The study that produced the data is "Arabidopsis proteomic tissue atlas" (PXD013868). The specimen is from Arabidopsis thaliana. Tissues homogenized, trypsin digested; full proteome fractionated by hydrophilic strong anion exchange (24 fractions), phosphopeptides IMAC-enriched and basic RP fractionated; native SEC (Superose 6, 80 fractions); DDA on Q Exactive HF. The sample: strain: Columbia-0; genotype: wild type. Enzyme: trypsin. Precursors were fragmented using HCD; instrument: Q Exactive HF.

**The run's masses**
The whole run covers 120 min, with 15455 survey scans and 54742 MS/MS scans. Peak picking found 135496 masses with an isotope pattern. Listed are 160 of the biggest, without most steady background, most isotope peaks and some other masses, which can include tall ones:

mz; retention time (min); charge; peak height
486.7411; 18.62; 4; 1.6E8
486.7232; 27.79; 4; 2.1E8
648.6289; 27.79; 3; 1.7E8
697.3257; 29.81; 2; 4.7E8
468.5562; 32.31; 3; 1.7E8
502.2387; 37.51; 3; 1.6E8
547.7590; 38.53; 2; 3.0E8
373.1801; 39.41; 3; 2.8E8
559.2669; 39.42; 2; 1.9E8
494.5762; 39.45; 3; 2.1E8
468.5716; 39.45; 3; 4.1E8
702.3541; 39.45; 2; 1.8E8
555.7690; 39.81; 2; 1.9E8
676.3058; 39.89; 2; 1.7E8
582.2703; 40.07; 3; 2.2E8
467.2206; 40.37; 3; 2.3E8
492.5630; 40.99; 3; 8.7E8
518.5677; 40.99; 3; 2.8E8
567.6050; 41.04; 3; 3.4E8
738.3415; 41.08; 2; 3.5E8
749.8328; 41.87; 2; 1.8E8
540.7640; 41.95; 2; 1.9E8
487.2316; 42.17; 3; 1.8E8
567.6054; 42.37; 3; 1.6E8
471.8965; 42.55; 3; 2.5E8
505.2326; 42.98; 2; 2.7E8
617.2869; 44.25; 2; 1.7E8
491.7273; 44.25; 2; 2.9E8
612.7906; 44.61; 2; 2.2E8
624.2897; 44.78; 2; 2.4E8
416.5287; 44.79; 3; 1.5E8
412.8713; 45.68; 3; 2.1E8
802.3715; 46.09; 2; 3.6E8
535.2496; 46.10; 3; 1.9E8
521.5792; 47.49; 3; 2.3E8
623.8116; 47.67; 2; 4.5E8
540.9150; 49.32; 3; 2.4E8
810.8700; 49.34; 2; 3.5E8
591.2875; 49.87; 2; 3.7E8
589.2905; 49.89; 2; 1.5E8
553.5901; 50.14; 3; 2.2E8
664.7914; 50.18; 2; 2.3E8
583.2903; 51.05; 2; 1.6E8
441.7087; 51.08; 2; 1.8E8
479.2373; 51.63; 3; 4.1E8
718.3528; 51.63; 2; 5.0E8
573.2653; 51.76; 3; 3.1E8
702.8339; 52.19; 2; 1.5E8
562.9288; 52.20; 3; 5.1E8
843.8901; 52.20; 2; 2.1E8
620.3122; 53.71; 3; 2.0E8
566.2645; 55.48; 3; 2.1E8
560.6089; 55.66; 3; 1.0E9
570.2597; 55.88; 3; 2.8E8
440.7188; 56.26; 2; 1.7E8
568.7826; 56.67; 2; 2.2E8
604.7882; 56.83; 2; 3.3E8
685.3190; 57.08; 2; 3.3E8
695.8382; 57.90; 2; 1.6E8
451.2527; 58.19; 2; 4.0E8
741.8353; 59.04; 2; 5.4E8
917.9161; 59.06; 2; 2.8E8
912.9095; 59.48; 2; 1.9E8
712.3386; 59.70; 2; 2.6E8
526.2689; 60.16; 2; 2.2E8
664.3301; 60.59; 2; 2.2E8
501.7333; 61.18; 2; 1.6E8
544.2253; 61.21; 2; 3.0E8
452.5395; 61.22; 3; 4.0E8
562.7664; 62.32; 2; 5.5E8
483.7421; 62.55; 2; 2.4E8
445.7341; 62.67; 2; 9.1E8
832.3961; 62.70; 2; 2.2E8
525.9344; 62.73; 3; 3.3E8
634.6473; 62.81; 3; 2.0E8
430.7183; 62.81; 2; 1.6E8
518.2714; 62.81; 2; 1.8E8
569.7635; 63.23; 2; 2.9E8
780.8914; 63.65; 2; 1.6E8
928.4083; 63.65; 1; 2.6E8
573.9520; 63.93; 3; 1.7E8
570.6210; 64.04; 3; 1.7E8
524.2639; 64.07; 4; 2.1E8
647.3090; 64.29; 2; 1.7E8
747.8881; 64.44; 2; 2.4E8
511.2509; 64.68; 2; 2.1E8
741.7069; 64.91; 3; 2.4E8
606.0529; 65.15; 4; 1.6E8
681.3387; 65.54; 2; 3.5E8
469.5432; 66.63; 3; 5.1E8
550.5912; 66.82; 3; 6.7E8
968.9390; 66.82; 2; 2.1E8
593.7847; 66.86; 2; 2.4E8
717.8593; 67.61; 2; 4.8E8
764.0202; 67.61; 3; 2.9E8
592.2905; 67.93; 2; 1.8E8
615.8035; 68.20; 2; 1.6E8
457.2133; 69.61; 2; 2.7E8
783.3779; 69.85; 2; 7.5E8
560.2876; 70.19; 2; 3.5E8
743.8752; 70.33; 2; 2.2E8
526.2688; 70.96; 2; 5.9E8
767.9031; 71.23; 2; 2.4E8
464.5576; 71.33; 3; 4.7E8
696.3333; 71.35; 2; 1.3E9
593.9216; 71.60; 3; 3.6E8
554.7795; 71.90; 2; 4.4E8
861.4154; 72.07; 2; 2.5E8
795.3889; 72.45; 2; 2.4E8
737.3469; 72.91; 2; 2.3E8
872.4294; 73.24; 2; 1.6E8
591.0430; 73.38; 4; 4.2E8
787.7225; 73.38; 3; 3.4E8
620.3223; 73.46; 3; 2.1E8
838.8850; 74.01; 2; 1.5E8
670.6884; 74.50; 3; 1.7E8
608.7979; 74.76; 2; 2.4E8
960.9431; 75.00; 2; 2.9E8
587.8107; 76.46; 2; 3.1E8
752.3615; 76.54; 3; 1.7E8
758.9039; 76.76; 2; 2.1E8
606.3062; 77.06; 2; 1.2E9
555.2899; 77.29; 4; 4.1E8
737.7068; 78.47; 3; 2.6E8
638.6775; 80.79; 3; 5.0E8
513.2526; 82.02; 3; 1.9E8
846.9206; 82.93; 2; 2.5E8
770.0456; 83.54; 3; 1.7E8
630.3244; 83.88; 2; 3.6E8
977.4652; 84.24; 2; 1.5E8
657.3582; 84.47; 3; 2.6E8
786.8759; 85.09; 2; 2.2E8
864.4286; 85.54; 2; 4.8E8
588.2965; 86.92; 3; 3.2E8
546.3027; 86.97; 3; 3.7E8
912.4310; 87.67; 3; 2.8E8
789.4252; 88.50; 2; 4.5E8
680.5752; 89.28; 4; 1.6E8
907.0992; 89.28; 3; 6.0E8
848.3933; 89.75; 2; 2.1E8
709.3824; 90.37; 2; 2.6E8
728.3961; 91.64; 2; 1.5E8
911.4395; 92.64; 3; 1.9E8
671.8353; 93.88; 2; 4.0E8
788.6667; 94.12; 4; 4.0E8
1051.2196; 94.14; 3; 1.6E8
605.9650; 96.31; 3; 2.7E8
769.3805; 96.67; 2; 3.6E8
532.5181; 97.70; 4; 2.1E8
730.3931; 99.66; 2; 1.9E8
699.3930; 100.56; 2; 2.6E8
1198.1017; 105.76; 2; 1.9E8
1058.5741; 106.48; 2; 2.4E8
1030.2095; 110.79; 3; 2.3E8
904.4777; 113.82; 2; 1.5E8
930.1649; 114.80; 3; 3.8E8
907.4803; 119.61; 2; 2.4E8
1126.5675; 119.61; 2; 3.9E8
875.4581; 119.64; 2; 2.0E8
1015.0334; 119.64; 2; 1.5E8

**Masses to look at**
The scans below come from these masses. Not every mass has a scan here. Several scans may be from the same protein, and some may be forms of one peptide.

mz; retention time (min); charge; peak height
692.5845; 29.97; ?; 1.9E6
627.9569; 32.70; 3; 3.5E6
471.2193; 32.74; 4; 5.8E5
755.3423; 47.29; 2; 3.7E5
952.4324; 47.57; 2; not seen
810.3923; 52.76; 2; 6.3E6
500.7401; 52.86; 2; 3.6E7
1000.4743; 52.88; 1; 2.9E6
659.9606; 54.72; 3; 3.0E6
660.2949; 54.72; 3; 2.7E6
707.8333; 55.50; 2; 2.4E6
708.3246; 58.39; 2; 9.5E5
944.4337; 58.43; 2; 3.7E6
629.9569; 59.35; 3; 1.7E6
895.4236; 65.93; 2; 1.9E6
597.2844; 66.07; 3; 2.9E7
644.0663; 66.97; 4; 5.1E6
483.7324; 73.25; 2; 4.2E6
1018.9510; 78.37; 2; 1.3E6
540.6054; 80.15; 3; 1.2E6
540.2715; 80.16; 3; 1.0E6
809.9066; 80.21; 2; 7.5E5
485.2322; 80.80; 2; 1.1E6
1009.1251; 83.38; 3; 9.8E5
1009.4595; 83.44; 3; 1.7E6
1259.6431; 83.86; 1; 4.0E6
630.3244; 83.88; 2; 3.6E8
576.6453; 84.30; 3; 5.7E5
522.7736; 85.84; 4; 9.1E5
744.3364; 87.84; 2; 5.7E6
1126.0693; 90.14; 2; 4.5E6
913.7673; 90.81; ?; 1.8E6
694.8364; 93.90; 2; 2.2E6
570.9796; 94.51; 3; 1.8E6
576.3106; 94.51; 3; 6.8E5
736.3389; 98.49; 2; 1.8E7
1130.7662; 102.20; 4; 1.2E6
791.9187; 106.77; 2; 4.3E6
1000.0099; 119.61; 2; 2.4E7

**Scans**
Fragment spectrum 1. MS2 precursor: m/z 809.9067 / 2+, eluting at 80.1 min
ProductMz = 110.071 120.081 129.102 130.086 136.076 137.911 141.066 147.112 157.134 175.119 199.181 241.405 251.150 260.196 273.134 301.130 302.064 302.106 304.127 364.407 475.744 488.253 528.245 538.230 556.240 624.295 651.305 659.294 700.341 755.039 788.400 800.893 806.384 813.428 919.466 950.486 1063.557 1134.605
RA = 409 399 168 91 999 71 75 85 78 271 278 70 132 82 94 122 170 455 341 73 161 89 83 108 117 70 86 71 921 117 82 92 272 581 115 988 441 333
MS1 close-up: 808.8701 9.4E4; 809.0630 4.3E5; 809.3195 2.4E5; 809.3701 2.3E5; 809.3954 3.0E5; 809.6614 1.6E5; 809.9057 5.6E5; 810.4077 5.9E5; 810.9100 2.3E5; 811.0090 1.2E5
Identified fragments:
175.119 y1 +R
700.341 y6
813.428 y7 +L
950.486 y8 +H
475.744 y8++
1063.557 y9 +L
1134.605 y10 +A
556.240 b5
806.384 b7 +LH
919.466 b8 +L
141.066 b2-H2O
304.127 b3-H2O
538.230 b5-H2O
528.245 a5
800.893 p-H2O++
251.150 internal LH
110.071 imm. H
120.081 imm. F
136.076 imm. Y
Leading candidate: GTYYALHLGGTYFR, 90%
Protein: Hexokinase-3 (HXK3, Q9LPS1)

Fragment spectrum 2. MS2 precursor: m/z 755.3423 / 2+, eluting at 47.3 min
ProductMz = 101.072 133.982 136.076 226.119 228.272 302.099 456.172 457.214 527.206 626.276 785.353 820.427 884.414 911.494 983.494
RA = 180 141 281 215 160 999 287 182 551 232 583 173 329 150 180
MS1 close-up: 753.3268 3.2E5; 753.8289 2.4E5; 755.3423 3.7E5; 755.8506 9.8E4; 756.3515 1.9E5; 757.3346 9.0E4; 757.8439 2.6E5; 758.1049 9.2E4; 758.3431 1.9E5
Identified fragments:
457.214 y3 +YM(ox)K
785.353 y6 +AEQ
884.414 y7 +V
983.494 y8 +V
456.172 b4
527.206 b5 +A
626.276 b6 +V
226.119 internal PQ
101.072 imm. Q
136.076 imm. Y
Leading candidate: DPQDAVVAEQYM(ox)K, 90%
Protein: Ubiquitin-conjugating enzyme E2 27 (UBC27, Q9FI61)

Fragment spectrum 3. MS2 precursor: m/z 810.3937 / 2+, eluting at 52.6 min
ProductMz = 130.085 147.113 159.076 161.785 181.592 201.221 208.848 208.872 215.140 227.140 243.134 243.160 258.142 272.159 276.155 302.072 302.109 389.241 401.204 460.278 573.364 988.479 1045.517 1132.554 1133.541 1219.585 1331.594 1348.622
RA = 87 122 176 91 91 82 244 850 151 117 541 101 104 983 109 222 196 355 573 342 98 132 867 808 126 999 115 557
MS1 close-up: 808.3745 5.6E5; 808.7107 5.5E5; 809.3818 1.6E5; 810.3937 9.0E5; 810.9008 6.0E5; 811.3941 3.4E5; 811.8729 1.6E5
Identified fragments:
147.113 y1 +K
276.155 y2 +E
389.241 y3 +L
460.278 y4 +A
573.364 y5 +L
988.479 y9
1045.517 y10 +G
1132.554 y11 +S
1219.585 y12 +S
1348.622 y13 +E
159.076 b2 +SA
272.159 b3 +I
401.204 b4 +E
130.085 y1-NH3
258.142 y2-H2O
1331.594 y13-NH3
215.140 internal IE-CO
243.134 internal IE
Leading candidate: SAIESSGGDENLALEK, 99%
Protein: Ubiquitin-conjugating enzyme E2 27 (UBC27, Q9FI61)

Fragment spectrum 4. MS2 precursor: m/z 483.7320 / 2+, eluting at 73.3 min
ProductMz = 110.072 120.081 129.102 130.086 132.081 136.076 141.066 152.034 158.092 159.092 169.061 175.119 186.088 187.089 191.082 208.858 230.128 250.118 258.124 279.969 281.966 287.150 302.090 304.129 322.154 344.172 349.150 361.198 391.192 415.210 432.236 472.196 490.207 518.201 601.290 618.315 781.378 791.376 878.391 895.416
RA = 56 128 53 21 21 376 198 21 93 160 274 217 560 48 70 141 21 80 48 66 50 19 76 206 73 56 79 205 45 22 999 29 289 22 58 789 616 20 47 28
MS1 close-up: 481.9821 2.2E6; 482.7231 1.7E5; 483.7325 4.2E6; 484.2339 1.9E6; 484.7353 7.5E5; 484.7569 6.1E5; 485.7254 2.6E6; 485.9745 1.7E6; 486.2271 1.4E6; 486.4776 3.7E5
Identified fragments:
175.119 y1 +R
361.198 y2 +W
432.236 y3 +A
618.315 y4 +W
781.378 y5 +Y
391.192 y5++
895.416 y6 +N
186.088 b2 +AN
349.150 b3 +Y
344.172 y2-NH3
415.210 y3-NH3
601.290 y4-NH3
878.391 y6-NH3
169.061 b2-NH3
518.201 b4-NH3
158.092 a2
230.128 internal WA-CO
258.124 internal WA
136.076 imm. Y
159.092 imm. W
187.089 b2 13C
Leading candidate: ANYWAWR, 99%
Protein: Protein farnesyltransferase/geranylgeranyltransferase type-1 subunit alpha (FTA, Q9LX33)

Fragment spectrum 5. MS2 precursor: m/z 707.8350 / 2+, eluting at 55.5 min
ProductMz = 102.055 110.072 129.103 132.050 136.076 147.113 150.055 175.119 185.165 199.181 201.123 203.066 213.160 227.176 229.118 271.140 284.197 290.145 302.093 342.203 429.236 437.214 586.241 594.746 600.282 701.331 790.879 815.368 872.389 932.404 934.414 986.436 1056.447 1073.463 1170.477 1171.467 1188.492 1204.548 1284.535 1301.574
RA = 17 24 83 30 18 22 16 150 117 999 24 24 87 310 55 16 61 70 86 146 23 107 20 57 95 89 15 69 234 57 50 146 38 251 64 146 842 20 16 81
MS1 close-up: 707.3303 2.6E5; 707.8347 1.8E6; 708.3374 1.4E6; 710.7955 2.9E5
Identified fragments:
175.119 y1 +R
290.145 y2 +D
437.214 y3 +F
600.282 y4 +Y
701.331 y5 +T
815.368 y6 +N
872.389 y7 +G
986.436 y8 +N
1073.463 y9 +S
1188.492 y10 +D
594.746 y10++
1301.574 y11 +I
227.176 b2 +II
342.203 b3 +D
429.236 b4 +S
1056.447 y9-NH3
1170.477 y10-H2O
1171.467 y10-NH3
586.241 y10-NH3++
199.181 a2
201.123 internal ID-CO
203.066 internal DS
229.118 internal ID
136.076 imm. Y
Leading candidate: IIDSNGNTYFDR, 99%
Protein: Berberine bridge enzyme-like 11 (At1g30730, Q9SA88)

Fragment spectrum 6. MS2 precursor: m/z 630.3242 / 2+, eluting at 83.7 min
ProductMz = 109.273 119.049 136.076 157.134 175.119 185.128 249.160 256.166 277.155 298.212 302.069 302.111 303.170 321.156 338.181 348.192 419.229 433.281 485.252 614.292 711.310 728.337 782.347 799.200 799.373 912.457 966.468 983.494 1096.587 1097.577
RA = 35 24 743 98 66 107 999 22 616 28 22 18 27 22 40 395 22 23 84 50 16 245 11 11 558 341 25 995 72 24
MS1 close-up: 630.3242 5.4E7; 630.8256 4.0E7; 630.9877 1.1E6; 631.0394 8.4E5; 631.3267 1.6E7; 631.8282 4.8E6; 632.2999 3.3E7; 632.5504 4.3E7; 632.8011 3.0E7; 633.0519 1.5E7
Identified fragments:
175.119 y1 +R
338.181 y2 +Y
485.252 y3 +F
614.292 y4 +E
728.337 y5 +N
799.373 y6 +A
912.457 y7 +L
983.494 y8 +A
1096.587 y9 +L
277.155 b2 +YL
348.192 b3 +A
321.156 y2-NH3
711.310 y5-NH3
782.347 y6-NH3
966.468 y8-NH3
249.160 a2
157.134 internal LA-CO
185.128 internal LA
256.166 internal ALA
298.212 internal LAL
136.076 imm. Y
Leading candidate: YLALANEFYR, 99%
Protein: Berberine bridge enzyme-like 11 (At1g30730, Q9SA88) (or a close relative)

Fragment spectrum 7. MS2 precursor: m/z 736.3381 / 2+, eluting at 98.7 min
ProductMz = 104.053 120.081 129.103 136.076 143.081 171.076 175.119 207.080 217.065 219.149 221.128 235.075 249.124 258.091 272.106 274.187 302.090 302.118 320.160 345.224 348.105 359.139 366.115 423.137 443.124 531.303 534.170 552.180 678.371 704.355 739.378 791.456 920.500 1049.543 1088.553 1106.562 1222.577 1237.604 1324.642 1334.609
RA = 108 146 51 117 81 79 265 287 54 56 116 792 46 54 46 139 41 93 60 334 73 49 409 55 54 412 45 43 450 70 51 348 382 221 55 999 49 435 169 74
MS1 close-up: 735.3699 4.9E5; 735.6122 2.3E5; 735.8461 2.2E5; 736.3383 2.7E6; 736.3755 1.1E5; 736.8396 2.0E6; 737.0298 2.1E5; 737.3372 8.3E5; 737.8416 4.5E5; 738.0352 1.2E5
Identified fragments:
175.119 y1 +R
274.187 y2 +V
345.224 y3 +A
531.303 y4 +W
678.371 y5 +F
791.456 y6 +L
920.500 y7 +E
1049.543 y8 +E
1106.562 y9 +G
1237.604 y10 +M
1324.642 y11 +S
235.075 b2 +M(ox)S
366.115 b3 +M
423.137 b4 +G
552.180 b5 +E
1088.553 y9-H2O
171.076 b2-CH4SO
217.065 b2-H2O
302.118 b3-CH4SO
348.105 b3-H2O
359.139 b4-CH4SO
534.170 b5-H2O
207.080 a2
104.053 imm. M
120.081 imm. F
Leading candidate: M(ox)SMGEELFWAVR, 99%
Protein: Berberine bridge enzyme-like 11 (At1g30730, Q9SA88)

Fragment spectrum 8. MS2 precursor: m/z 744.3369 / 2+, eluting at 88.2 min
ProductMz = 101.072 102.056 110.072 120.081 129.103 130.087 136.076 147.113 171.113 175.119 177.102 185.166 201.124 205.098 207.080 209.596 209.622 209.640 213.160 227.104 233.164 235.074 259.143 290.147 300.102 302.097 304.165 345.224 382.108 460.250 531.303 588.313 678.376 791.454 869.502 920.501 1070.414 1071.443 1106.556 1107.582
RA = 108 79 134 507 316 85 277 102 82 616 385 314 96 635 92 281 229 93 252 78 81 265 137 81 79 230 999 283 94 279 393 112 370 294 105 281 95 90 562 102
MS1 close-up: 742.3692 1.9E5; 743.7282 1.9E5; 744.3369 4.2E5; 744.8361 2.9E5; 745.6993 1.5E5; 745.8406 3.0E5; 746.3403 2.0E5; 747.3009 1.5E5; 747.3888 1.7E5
Relative to scan 7, the neutral mass is about 16.00 Da heavier. Shared peaks include that scan's b2, y1, y3, y4, y5, y6, y7 and y9. Moved by the same mass: that scan's b3 to 382.108.
Identified fragments:
175.119 y1 +R
345.224 y3 +AV
531.303 y4 +W
678.376 y5 +F
791.454 y6 +L
920.501 y7 +E
1106.556 y9 +GE
235.074 b2 +M(ox)S
382.108 b3 +M(ox)
207.080 a2
102.056 imm. E
120.081 imm. F
Leading candidate: M(ox)SM(ox)GEELFWAVR, 99%
Protein: Berberine bridge enzyme-like 11 (At1g30730, Q9SA88)

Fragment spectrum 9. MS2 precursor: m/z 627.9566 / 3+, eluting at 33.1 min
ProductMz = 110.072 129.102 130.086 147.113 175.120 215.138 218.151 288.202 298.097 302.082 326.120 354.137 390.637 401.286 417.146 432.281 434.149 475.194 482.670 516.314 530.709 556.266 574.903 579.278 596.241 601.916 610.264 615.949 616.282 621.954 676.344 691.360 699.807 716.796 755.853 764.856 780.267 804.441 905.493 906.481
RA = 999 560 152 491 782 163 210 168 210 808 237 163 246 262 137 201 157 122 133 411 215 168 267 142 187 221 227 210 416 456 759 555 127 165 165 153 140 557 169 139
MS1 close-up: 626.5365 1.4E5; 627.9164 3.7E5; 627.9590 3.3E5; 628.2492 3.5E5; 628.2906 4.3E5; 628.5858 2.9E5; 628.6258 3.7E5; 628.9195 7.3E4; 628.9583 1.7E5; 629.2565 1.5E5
Identified fragments:
147.113 y1 +K
218.151 y2 +A
432.281 y4 +LT
691.360 y7 +SGD
804.441 y8 +I
905.493 y9 +T
764.856 y14++
354.137 b3 +ESH
129.102 y1-H2O
130.086 y1-NH3
755.853 y14-H2O++
530.709 b9-H2O++
716.796 b13-H2O++
621.954 p-H2O+++
110.072 imm. H
Leading candidate: ESHEENNHTISGDLTAK, 90%
Protein: Protein METABOLIC NETWORK MODULATOR 1 (MNM1, Q8L7T9)

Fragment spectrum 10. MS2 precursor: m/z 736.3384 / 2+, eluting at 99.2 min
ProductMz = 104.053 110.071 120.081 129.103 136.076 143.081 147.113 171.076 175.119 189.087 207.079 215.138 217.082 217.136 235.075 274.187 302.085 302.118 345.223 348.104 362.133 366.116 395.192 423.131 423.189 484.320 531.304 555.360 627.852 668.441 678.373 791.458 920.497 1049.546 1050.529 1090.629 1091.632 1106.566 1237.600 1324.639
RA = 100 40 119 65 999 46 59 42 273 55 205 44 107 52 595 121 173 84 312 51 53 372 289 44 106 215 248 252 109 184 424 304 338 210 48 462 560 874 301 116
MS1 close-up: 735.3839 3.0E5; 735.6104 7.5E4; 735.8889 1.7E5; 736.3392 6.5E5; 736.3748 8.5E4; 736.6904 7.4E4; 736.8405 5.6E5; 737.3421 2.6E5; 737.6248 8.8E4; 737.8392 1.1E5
The same precursor as scan 7. Shared peaks include scan 7's y4, y5, y6, y7, y8, y9, y10 and y11.
Identified fragments:
175.119 y1 +R
274.187 y2 +V
345.223 y3 +A
531.304 y4 +W
678.373 y5 +F
791.458 y6 +L
920.497 y7 +E
1049.546 y8 +E
1106.566 y9 +G
1237.600 y10 +M
1324.639 y11 +S
235.075 b2 +M(ox)S
366.116 b3 +M
423.131 b4 +G
171.076 b2-CH4SO
302.118 b3-CH4SO
348.104 b3-H2O
207.079 a2
104.053 imm. M
120.081 imm. F
Leading candidate: M(ox)SMGEELFWAVR, 99%
Protein: Berberine bridge enzyme-like 11 (At1g30730, Q9SA88)

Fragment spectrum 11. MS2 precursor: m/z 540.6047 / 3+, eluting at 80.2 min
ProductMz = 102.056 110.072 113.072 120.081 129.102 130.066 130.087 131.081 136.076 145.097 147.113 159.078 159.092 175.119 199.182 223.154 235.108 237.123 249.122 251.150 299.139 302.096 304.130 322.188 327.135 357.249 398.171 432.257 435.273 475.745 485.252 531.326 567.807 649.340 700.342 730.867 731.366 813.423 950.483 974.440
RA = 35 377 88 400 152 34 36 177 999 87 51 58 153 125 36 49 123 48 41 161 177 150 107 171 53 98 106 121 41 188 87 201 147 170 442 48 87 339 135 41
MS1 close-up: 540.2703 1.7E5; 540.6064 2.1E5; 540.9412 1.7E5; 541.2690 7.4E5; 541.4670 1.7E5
Identified fragments:
175.119 y1 +R
322.188 y2 +F
485.252 y3 +Y
700.342 y6 +GGT
813.423 y7 +L
950.483 y8 +H
475.745 y8++
567.807 y10++ +AL
649.340 y11++ +Y
730.867 y12++ +Y
159.078 b2 +GT
304.130 b3-H2O
131.081 a2
223.154 internal LH-CO
235.108 internal YA
251.150 internal LH
299.139 internal YY-CO
327.135 internal YY
398.171 internal YYA
435.273 internal ALHL
110.072 imm. H
120.081 imm. F
136.076 imm. Y
731.366 y12++ 13C
Leading candidate: GTYYALHLGGTYFR selected as M+1, 99%
Protein: Hexokinase-3 (HXK3, Q9LPS1)

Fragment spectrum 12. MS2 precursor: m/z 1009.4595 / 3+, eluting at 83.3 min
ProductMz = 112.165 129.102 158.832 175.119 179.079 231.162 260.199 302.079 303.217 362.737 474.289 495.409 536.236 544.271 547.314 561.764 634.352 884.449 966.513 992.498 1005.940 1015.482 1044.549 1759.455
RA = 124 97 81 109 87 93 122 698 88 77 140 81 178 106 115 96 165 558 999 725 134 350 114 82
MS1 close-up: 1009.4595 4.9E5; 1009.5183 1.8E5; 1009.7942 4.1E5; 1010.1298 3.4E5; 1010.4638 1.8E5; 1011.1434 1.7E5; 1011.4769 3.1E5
Identified fragments:
175.119 y1 +R
547.314 y5
634.352 y6 +S
884.449 y8 +SY
1015.482 y9 +M
561.764 b10++
1005.940 b18++
Leading candidate: DLHTPSQSQQLGSDSENWMSYSSSVVR selected as M+1, 60%
Protein: Enhancer of polycomb-like protein (F4D11.180, O65537), if the peptide is right

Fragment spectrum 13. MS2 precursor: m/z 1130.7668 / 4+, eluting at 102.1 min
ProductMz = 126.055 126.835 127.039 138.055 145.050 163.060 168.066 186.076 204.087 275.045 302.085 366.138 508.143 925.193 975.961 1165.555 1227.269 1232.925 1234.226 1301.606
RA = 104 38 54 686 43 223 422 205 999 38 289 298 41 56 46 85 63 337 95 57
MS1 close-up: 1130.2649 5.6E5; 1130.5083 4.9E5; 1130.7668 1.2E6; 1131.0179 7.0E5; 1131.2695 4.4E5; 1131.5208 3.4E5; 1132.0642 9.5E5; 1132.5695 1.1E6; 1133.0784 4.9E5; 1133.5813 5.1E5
Identified fragments: no assignments
Leading candidate: none found

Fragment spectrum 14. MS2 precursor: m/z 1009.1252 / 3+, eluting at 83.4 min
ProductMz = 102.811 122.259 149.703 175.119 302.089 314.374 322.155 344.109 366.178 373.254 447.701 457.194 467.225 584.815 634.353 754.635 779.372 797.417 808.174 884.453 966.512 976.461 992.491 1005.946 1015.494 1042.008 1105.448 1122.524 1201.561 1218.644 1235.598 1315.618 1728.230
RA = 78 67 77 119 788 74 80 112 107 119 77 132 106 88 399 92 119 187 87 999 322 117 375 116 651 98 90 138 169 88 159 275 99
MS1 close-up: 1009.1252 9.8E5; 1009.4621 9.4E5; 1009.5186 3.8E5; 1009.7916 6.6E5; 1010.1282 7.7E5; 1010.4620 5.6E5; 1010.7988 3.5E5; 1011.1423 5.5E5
Identified fragments:
175.119 y1 +R
373.254 y3 +VV
634.353 y6 +SSS
797.417 y7 +Y
884.453 y8 +S
1015.494 y9 +M
1201.561 y10 +W
1315.618 y11 +N
366.178 b3 +DLH
467.225 b4 +T
779.372 b7 +PSQ
1122.524 b10 +SQQ
1235.598 b11 +L
1005.946 b18++
976.461 b9-H2O
Leading candidate: DLHTPSQSQQLGSDSENWMSYSSSVVR, 99%
Protein: Enhancer of polycomb-like protein (F4D11.180, O65537)

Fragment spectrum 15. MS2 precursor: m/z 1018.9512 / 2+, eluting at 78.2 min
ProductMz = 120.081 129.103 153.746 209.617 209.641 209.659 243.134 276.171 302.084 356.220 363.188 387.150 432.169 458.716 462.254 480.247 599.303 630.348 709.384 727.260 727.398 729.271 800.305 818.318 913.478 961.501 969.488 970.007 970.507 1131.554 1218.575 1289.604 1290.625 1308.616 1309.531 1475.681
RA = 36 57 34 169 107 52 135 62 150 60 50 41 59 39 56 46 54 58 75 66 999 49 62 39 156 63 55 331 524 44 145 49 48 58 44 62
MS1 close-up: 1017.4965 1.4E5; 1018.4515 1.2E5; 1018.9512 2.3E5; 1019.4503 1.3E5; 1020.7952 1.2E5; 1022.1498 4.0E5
Identified fragments:
363.188 y3 +DTK
462.254 y4 +V
630.348 y6 +PA
727.398 y7 +P
913.478 y8 +W
1131.554 y10 +SM
1218.575 y11 +S
1289.604 y12 +A
1475.681 y14 +DA
432.169 b5
818.318 b9
129.103 y1-H2O
709.384 y7-H2O
729.271 b8-H2O
800.305 b9-H2O
387.150 internal AAED
480.247 internal PPAVD
Leading candidate: SDSAAEDAASSMWPPAVDTK selected as M+1, 99%
Protein: Golgin candidate 5 (GC5, Q0WVL7)

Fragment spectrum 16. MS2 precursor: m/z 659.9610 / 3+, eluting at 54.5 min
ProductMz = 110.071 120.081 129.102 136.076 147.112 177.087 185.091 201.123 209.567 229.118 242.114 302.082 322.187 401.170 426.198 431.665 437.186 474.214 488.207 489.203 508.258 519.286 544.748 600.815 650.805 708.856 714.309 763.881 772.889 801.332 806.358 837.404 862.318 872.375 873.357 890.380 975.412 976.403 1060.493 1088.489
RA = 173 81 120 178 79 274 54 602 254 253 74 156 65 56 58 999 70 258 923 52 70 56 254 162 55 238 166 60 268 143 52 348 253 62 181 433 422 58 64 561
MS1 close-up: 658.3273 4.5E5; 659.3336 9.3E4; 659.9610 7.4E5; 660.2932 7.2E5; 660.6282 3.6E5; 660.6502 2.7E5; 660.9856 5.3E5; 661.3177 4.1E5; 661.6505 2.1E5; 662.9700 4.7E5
Identified fragments:
177.087 y2 +SA
890.380 y10
862.318 b7
431.665 b7++
975.412 b8 +L
488.207 b8++
1088.489 b9 +L
544.748 b9++
872.375 y10-H2O
873.357 y10-NH3
1060.493 a9
185.091 internal PS
201.123 internal DL-CO
229.118 internal DL
242.114 internal PSG
426.198 internal PSGPS
110.071 imm. H
136.076 imm. Y
Leading candidate: HHHDGYDLLPSGPSSSNSA, 60%
Protein: Calcium-transporting ATPase 4, plasma membrane-type (ACA4, O22218), if the peptide is right

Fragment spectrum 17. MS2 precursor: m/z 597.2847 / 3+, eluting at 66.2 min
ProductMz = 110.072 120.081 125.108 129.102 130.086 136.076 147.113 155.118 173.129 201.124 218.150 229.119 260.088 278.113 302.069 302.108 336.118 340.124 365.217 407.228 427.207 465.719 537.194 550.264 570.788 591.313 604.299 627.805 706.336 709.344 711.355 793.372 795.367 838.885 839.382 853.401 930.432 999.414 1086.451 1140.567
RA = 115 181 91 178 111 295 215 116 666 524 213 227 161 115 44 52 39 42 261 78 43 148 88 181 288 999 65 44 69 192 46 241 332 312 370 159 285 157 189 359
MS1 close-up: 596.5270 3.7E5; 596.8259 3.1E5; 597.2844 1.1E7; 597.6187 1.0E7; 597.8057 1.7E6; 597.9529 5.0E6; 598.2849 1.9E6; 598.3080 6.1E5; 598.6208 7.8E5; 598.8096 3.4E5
Identified fragments:
147.113 y1 +K
218.150 y2 +A
365.217 y3 +F
591.313 y5 +PE
706.336 y6 +D
793.372 y7 +S
930.432 y8 +H
465.719 y8++
1140.567 y10 +PL
570.788 y10++
627.805 y11++ +N
709.344 y12++ +Y
795.367 y14++ +GD
838.885 y15++ +S
201.124 b2 +LS
129.102 y1-H2O
130.086 y1-NH3
173.129 a2
260.088 internal SGD
278.113 internal YN
336.118 internal GDY
340.124 internal HSD
550.264 internal PLHSD
110.072 imm. H
120.081 imm. F
136.076 imm. Y
839.382 y15++ 13C
Leading candidate: LSGDYNPLHSDPEFAK, 99%
Protein: Enoyl-CoA hydratase 2, peroxisomal (ECH2, Q8VYI3)

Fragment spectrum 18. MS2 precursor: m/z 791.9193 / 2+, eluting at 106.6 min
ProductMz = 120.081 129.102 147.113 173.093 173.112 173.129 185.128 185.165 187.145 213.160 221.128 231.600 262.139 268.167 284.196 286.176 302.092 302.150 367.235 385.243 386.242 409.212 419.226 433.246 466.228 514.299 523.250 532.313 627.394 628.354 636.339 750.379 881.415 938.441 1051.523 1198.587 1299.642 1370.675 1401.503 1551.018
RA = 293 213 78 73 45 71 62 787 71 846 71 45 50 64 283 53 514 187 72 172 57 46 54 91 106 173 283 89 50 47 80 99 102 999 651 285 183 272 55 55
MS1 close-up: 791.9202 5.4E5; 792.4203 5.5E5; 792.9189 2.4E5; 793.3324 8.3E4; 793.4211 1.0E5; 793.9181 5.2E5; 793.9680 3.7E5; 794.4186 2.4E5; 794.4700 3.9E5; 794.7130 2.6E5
Identified fragments:
147.113 y1 +K
262.139 y2 +D
409.212 y3 +F
466.228 y4 +G
523.250 y5 +G
636.339 y6 +L
750.379 y7 +N
881.415 y8 +M
938.441 y9 +G
1051.523 y10 +I
1198.587 y11 +F
1299.642 y12 +T
1370.675 y13 +A
213.160 b2 +VL
284.196 b3 +A
385.243 b4 +T
532.313 b5 +F
129.102 y1-H2O
367.235 b4-H2O
514.299 b5-H2O
627.394 b6-H2O
185.165 a2
173.093 internal AT
185.128 internal LA
268.167 internal LAT-H2O
286.176 internal LAT
302.150 internal IGM
419.226 internal TFIG
433.246 internal LATF
120.081 imm. F
Leading candidate: VLATFIGMNLGGFDK, 99%
Protein: Berberine bridge enzyme-like 11 (At1g30730, Q9SA88)

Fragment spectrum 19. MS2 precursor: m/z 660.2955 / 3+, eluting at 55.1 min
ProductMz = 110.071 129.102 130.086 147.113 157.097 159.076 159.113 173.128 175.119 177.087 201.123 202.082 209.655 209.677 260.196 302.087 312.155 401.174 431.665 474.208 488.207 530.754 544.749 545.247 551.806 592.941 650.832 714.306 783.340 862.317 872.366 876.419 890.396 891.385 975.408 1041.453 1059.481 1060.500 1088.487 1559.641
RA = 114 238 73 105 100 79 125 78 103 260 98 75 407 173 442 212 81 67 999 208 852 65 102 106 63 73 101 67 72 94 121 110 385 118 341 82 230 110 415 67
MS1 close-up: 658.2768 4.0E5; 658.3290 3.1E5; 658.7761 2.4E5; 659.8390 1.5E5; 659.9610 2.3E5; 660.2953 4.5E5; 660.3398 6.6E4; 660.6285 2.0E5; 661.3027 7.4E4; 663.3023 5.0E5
Identified fragments:
177.087 y2 +SA
862.317 b7
431.665 b7++
975.408 b8 +L
488.207 b8++
1088.487 b9 +L
544.749 b9++
159.076 y2-H2O
872.366 y10-H2O
1060.500 a9
202.082 internal SN
110.071 imm. H
545.247 b9++ 13C
Leading candidate: HHHDGYDLLPSGPSSSNSA selected as M+1, 60%
Protein: Calcium-transporting ATPase 4, plasma membrane-type (ACA4, O22218), if the peptide is right

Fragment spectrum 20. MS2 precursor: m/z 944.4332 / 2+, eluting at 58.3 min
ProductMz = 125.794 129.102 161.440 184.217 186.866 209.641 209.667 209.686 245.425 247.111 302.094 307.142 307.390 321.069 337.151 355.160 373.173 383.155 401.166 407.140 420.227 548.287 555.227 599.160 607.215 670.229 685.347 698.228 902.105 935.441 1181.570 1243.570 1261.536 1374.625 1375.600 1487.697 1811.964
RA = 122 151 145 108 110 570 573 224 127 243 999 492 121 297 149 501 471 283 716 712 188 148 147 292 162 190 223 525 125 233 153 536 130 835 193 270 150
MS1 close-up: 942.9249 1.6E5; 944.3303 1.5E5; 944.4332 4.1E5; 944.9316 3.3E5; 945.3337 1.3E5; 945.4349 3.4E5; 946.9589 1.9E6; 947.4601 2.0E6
Identified fragments:
307.142 y2 +C(cam)K
420.227 y3 +L
548.287 y4 +Q
685.347 y5 +H
1243.570 y10
1374.625 y11 +M
1487.697 y12 +I
302.094 b3 +EDG
401.166 b4 +V
129.102 y1-H2O
383.155 b4-H2O
373.173 a4
935.441 p-H2O++
Leading candidate: EDGVIMNDETVHQLC(cam)K, 99%
Protein: Delta-aminolevulinic acid dehydratase 1, chloroplastic (HEMB1, Q9SFH9)

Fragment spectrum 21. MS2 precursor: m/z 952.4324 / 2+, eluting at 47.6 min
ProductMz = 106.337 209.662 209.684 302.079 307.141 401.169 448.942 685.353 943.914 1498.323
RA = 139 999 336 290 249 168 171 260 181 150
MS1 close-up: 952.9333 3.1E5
Compared with scan 20, this peptide measures about 16.00 Da heavier. Shared peaks include that scan's b4, y2 and y5.
Identified fragments:
307.141 y2 +C(cam)K
685.353 y5 +HQL
401.169 b4
943.914 p-NH3++
Leading candidate: EDGVIM(ox)NDETVHQLC(cam)K, 60%
Protein: Delta-aminolevulinic acid dehydratase 1, chloroplastic (HEMB1, Q9SFH9), if the peptide is right

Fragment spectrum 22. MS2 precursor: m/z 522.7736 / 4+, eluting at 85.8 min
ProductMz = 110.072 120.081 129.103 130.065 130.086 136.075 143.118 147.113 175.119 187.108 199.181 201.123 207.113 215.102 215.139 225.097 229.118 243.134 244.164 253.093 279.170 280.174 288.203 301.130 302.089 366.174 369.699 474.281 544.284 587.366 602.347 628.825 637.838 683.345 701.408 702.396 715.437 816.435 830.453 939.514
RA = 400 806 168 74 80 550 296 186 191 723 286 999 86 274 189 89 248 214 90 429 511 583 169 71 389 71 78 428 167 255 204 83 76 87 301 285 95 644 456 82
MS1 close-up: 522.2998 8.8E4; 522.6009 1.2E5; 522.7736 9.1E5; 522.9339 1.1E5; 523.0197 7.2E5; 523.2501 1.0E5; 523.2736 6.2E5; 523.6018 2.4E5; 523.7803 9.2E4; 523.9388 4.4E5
Identified fragments:
147.113 y1 +K
602.347 y5
715.437 y6 +I
939.514 y8 +SH
637.838 y11++ +AYT
683.345 b6
129.103 y1-H2O
130.086 y1-NH3
628.825 y11-H2O++
199.181 a2
366.174 internal IDH
110.072 imm. H
120.081 imm. F
136.075 imm. Y
Leading candidate: LIDHFGMAYTSHILDQVK, 75%
Protein: DNA-directed RNA polymerase subunit beta'' (rpoC2, P56764), if the peptide is right

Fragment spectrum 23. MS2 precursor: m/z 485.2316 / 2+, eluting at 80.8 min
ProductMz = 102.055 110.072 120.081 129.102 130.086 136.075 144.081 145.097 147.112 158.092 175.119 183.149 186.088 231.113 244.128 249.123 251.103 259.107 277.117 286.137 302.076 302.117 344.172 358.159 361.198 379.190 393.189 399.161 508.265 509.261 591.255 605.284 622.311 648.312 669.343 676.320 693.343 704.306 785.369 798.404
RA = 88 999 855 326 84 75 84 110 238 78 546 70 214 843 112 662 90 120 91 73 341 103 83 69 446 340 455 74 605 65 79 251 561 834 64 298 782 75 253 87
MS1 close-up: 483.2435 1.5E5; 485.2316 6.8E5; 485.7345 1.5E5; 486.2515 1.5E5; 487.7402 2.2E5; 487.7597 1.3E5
Identified fragments:
175.119 y1 +R
361.198 y2 +W
508.265 y3 +F
622.311 y4 +N
693.343 y5 +A
277.117 b2 +EF
158.092 y1-NH3
344.172 y2-NH3
605.284 y4-NH3
676.320 y5-NH3
259.107 b2-H2O
591.255 b5-H2O
102.055 a1
249.123 a2
186.088 internal AN
120.081 imm. F
Leading candidate: EFANFWR, 95%
Protein: AT5G58210 protein (MCK7.8, Q8GWS7)

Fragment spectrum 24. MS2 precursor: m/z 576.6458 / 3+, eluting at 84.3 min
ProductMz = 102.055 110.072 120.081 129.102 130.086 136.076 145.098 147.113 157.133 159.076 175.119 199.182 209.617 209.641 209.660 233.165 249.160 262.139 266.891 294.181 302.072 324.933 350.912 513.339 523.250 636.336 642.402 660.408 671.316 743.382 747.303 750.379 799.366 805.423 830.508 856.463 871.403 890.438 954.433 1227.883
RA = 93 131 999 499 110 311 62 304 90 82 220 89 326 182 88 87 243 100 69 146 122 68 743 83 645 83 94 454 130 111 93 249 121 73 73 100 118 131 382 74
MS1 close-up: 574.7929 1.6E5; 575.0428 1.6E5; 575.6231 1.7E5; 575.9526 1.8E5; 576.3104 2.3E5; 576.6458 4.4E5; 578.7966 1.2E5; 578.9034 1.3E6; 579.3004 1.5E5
Identified fragments:
147.113 y1 +K
262.139 y2 +D
523.250 y5 +GGF
636.336 y6 +L
750.379 y7 +N
954.433 y9 +GM(ox)
513.339 b5
660.408 b6 +F
830.508 b8 +IG
129.102 y1-H2O
130.086 y1-NH3
890.438 y9-CH4SO
642.402 b6-H2O
120.081 imm. F
Leading candidate: KVLATFIGM(ox)NLGGFDK selected as M+1, 99%
Protein: Berberine bridge enzyme-like 11 (At1g30730, Q9SA88)

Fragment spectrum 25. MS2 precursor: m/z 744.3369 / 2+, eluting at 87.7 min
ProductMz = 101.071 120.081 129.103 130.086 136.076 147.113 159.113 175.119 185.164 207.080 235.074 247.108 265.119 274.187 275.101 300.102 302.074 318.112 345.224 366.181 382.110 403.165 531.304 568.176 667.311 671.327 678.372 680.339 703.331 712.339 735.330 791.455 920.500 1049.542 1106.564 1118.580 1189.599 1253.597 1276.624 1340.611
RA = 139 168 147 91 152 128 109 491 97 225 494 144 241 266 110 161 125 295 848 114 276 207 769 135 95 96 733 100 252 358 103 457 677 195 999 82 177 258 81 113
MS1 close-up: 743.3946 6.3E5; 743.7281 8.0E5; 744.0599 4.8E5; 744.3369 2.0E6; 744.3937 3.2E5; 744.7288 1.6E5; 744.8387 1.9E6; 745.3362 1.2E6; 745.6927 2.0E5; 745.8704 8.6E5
Same precursor as scan 8. Shared peaks include that scan's b3, y1, y3, y4, y5, y6, y7 and y9.
Identified fragments:
175.119 y1 +R
274.187 y2 +V
345.224 y3 +A
531.304 y4 +W
678.372 y5 +F
791.455 y6 +L
920.500 y7 +E
1049.542 y8 +E
1106.564 y9 +G
1253.597 y10 +M(ox)
235.074 b2 +M(ox)S
382.110 b3 +M(ox)
568.176 b5 +GE
1189.599 y10-CH4SO
1276.624 y11-CH4SO
318.112 b3-CH4SO
207.080 a2
712.339 p-CH4SO++
735.330 p-H2O++
120.081 imm. F
Leading candidate: M(ox)SM(ox)GEELFWAVR, 99%
Protein: Berberine bridge enzyme-like 11 (At1g30730, Q9SA88)

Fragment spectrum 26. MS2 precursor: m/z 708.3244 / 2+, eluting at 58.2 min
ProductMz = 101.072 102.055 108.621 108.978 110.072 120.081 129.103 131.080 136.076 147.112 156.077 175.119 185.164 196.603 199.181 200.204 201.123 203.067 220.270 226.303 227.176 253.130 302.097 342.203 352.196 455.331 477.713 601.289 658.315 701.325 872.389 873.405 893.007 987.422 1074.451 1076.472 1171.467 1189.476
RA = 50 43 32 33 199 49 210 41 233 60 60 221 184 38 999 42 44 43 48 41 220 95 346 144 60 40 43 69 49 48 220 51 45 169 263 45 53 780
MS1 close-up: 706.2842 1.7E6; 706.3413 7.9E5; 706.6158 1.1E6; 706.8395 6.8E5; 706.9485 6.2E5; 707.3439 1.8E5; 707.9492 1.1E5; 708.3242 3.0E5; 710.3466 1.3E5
Against scan 5, the neutral mass is about 0.98 Da heavier. Shared peaks include that scan's b2, b3, y1, y5 and y7. Moved by the same mass: that scan's y8 to 987.422, y9 to 1074.451, y10 to 1189.476.
Identified fragments:
175.119 y1 +R
701.325 y5
872.389 y7 +GN
987.422 y8 +N(deam)
1074.451 y9 +S
1189.476 y10 +D
227.176 b2 +II
342.203 b3 +D
601.289 b6 +SN(deam)G
1171.467 y10-H2O
199.181 a2
203.067 internal DS
120.081 imm. F
136.076 imm. Y
Leading candidate: IIDSN(deam)GNTYFDR, 99%
Protein: Berberine bridge enzyme-like 11 (At1g30730, Q9SA88)

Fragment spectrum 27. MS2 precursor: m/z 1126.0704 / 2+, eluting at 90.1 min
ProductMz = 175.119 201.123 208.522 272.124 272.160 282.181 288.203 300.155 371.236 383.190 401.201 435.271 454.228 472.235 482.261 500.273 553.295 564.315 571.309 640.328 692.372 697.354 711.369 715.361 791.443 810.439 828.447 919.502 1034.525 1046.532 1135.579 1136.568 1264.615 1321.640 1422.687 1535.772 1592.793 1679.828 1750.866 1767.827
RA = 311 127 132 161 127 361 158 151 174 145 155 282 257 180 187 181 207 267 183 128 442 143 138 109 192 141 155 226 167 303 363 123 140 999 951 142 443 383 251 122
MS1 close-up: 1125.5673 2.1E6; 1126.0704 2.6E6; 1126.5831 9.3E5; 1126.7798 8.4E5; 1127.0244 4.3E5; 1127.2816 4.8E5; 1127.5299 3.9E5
Identified fragments:
175.119 y1 +R
288.203 y2 +I
435.271 y3 +F
564.315 y4 +E
692.372 y5 +Q
791.443 y6 +V
919.502 y7 +Q
1034.525 y8 +D
1135.579 y9 +T
1264.615 y10 +E
1321.640 y11 +G
1422.687 y12 +T
1535.772 y13 +L
1592.793 y14 +G
1679.828 y15 +S
1750.866 y16 +A
201.123 b2 +VT
500.273 b5 +VAE
571.309 b6 +A
715.361 b8 +SG
828.447 b9 +L
282.181 b3-H2O
482.261 b5-H2O
553.295 b6-H2O
640.328 b7-H2O
697.354 b8-H2O
810.439 b9-H2O
272.124 internal AEA
272.160 internal TVA
300.155 internal VAE
401.201 internal TVAE
Leading candidate: VTVAEASGLTGETDQVQEFIR selected as M+1, 99%
Protein: Signal recognition particle receptor subunit beta (MSF3.15, A0A1P8AY88)

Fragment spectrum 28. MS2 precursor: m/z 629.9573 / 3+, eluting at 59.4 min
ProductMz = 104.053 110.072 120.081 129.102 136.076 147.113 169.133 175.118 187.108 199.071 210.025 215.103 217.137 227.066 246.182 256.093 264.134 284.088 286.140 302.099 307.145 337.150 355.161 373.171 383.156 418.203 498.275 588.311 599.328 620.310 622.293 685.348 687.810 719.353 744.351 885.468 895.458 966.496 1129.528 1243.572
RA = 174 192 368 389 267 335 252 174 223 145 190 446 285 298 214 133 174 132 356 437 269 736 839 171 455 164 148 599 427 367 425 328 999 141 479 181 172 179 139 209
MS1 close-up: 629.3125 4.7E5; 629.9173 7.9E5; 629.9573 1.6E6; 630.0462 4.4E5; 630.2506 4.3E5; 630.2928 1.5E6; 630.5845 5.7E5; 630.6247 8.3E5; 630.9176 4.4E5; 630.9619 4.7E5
The same neutral mass as scan 20, in a different charge state. Shared peaks include scan 20's b3, y2, y5 and y10.
Identified fragments:
147.113 y1 +K
307.145 y2 +C(cam)
685.348 y5 +HQL
885.468 y7 +TV
1129.528 y9 +DE
1243.572 y10 +N
622.293 y10++
687.810 y11++ +M
744.351 y12++ +I
302.099 b3 +EDG
129.102 y1-H2O
227.066 b2-H2O
284.088 b3-H2O
383.156 b4-H2O
104.053 imm. M
110.072 imm. H
Leading candidate: EDGVIMNDETVHQLC(cam)K, 99%
Protein: Delta-aminolevulinic acid dehydratase 1, chloroplastic (HEMB1, Q9SFH9)

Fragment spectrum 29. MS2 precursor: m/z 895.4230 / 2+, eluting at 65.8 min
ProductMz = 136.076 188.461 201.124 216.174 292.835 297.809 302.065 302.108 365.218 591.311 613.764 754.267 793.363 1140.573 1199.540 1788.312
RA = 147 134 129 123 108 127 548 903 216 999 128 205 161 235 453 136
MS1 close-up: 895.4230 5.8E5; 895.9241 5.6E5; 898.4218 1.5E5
Same neutral mass as scan 17, in a different charge state and at about the same time. The peaks in common include scan 17's b2, y3, y5, y7 and y10.
Identified fragments:
365.218 y3 +FAK
591.311 y5 +PE
793.363 y7 +SD
1140.573 y10 +PLH
201.124 b2 +LS
1199.540 b11
136.076 imm. Y
Leading candidate: LSGDYNPLHSDPEFAK, 90%
Protein: Enoyl-CoA hydratase 2, peroxisomal (ECH2, Q8VYI3)

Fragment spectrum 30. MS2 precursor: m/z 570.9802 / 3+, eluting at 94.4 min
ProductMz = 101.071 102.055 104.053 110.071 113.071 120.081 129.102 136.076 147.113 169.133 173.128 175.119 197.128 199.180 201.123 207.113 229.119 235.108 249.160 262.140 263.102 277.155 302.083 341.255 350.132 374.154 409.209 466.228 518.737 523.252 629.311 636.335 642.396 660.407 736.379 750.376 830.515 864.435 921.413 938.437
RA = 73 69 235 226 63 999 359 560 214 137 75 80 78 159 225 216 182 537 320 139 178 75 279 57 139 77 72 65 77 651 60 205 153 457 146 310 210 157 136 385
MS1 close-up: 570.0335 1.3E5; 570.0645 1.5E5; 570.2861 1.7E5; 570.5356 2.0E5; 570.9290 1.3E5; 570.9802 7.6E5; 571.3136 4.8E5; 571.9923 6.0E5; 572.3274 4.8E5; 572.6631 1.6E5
Against scan 18, the neutral mass is about 128.09 Da heavier. Recurring here: scan 18's y1, y2, y3, y4, y5, y6, y7 and y9. Shifted by that mass: scan 18's b2 to 341.255 (b3 here), b5 to 660.407 (b6 here).
Identified fragments:
147.113 y1 +K
262.140 y2 +D
409.209 y3 +F
466.228 y4 +G
523.252 y5 +G
636.335 y6 +L
750.376 y7 +N
938.437 y9 +GM
341.255 b3 +KVL
660.407 b6 +ATF
830.515 b8 +IG
129.102 y1-H2O
921.413 y9-NH3
642.396 b6-H2O
235.108 internal FD-CO
263.102 internal FD
104.053 imm. M
120.081 imm. F
Leading candidate: KVLATFIGMNLGGFDK, 99%
Protein: Berberine bridge enzyme-like 11 (At1g30730, Q9SA88)

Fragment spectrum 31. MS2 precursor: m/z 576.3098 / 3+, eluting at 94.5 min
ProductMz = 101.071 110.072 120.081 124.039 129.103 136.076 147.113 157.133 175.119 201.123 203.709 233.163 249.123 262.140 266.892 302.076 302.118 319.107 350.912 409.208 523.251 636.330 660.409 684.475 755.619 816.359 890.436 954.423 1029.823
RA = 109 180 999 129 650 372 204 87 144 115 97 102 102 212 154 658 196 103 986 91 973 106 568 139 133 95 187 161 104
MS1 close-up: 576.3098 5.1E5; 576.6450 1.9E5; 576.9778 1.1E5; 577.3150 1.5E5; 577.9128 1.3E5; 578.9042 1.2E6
Compared with scan 30, the neutral mass is about 15.99 Da heavier. The peaks in common include scan 30's b6, y1, y2, y3, y5 and y6.
Identified fragments:
147.113 y1 +K
262.140 y2 +D
409.208 y3 +F
523.251 y5 +GG
636.330 y6 +L
660.409 b6
129.103 y1-H2O
890.436 y9-CH4SO
249.123 internal TF
319.107 internal GM(ox)N
120.081 imm. F
Leading candidate: KVLATFIGM(ox)NLGGFDK, 90%
Protein: Berberine bridge enzyme-like 11 (At1g30730, Q9SA88)

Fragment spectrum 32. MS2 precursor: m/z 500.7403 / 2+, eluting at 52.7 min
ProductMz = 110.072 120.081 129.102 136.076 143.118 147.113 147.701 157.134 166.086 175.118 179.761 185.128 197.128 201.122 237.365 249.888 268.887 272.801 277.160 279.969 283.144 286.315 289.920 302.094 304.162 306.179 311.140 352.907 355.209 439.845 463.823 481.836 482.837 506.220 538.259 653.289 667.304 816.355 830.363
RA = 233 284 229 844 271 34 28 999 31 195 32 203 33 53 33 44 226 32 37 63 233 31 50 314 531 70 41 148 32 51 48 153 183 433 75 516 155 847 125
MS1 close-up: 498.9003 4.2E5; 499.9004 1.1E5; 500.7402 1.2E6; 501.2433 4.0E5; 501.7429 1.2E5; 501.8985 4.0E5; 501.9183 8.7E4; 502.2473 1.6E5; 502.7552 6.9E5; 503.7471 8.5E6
Identified fragments:
175.118 y1 +R
304.162 y2 +E
506.220 y4 +SD
653.289 y5 +F
816.355 y6 +Y
185.128 b2 +AI
157.134 a2
283.144 internal YF-CO
311.140 internal YF
120.081 imm. F
136.076 imm. Y
Leading candidate: AIYFSDER, 98%
Protein: Protein farnesyltransferase/geranylgeranyltransferase type-1 subunit alpha (FTA, Q9LX33)

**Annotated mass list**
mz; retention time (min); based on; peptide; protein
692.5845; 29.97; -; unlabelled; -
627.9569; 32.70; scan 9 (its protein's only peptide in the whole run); ESHEENNHTISGDLTAK; MNM1 (rests on one peptide)
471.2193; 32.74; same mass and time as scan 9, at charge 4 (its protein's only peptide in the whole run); ESHEENNHTISGDLTAK; MNM1 (rests on one peptide)
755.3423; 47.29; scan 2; DPQDAVVAEQYM(ox)K; UBC27
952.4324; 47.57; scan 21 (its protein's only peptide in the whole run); EDGVIM(ox)NDETVHQLC(cam)K (uncertain); HEMB1, if the peptide is right (rests on one peptide)
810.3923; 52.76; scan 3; SAIESSGGDENLALEK; UBC27
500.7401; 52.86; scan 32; AIYFSDER; FTA
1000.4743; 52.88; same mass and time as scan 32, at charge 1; AIYFSDER; FTA
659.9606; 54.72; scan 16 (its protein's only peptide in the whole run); HHHDGYDLLPSGPSSSNSA (uncertain); ACA4, if the peptide is right (rests on one peptide)
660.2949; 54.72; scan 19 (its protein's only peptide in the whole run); HHHDGYDLLPSGPSSSNSA selected as M+1 (uncertain); ACA4, if the peptide is right (rests on one peptide)
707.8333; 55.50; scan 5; IIDSNGNTYFDR; At1g30730
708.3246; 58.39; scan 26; IIDSN(deam)GNTYFDR; At1g30730
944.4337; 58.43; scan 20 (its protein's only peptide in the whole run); EDGVIMNDETVHQLC(cam)K; HEMB1 (rests on one peptide)
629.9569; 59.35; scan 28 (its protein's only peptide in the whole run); EDGVIMNDETVHQLC(cam)K; HEMB1 (rests on one peptide)
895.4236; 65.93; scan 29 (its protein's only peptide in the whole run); LSGDYNPLHSDPEFAK; ECH2 (rests on one peptide)
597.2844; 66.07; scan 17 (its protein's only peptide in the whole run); LSGDYNPLHSDPEFAK; ECH2 (rests on one peptide)
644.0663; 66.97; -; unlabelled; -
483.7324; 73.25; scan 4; ANYWAWR; FTA
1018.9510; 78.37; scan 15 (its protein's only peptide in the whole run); SDSAAEDAASSMWPPAVDTK selected as M+1; GC5 (rests on one peptide)
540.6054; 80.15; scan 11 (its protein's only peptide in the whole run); GTYYALHLGGTYFR selected as M+1; HXK3 (rests on one peptide)
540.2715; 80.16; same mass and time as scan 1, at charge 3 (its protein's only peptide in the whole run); GTYYALHLGGTYFR; HXK3 (rests on one peptide)
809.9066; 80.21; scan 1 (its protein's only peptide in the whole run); GTYYALHLGGTYFR; HXK3 (rests on one peptide)
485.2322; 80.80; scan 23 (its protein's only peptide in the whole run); EFANFWR; MCK7.8 (rests on one peptide)
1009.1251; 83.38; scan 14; DLHTPSQSQQLGSDSENWMSYSSSVVR; F4D11.180
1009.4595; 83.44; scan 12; DLHTPSQSQQLGSDSENWMSYSSSVVR selected as M+1 (uncertain); F4D11.180, if the peptide is right
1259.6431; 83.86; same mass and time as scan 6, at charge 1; YLALANEFYR; At1g30730 (or a close relative)
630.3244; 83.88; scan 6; YLALANEFYR; At1g30730 (or a close relative)
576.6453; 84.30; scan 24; KVLATFIGM(ox)NLGGFDK selected as M+1; At1g30730
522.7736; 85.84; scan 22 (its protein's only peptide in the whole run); LIDHFGMAYTSHILDQVK (uncertain); rpoC2, if the peptide is right (rests on one peptide)
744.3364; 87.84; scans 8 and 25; M(ox)SM(ox)GEELFWAVR; At1g30730
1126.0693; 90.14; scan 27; VTVAEASGLTGETDQVQEFIR selected as M+1; MSF3.15
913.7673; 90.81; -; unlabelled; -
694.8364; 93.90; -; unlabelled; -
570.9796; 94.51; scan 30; KVLATFIGMNLGGFDK; At1g30730
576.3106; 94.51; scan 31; KVLATFIGM(ox)NLGGFDK; At1g30730
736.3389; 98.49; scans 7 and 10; M(ox)SMGEELFWAVR; At1g30730
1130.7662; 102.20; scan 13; unlabelled; -
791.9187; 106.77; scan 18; VLATFIGMNLGGFDK; At1g30730
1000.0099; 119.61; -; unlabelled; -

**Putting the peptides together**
- Scans 2 and 3: 2 peptides of Ubiquitin-conjugating enzyme E2 27 (UBC27, Q9FI61). These scans cover residues 120-132 and 173-188 of its 192 residues.
- Scans 4 and 32: 2 peptides of Protein farnesyltransferase/geranylgeranyltransferase type-1 subunit alpha (FTA, Q9LX33). These scans cover residues 48-55 and 311-317 of its 326 residues.
- Scans 5, 6, 7, 8, 10, 18, 24, 25, 26, 30 and 31: 5 peptides of Berberine bridge enzyme-like 11 (At1g30730, Q9SA88). These scans cover residues 204-227, 300-315 and 446-455 of its 526 residues. 1 of the peptides could also come from a close relative.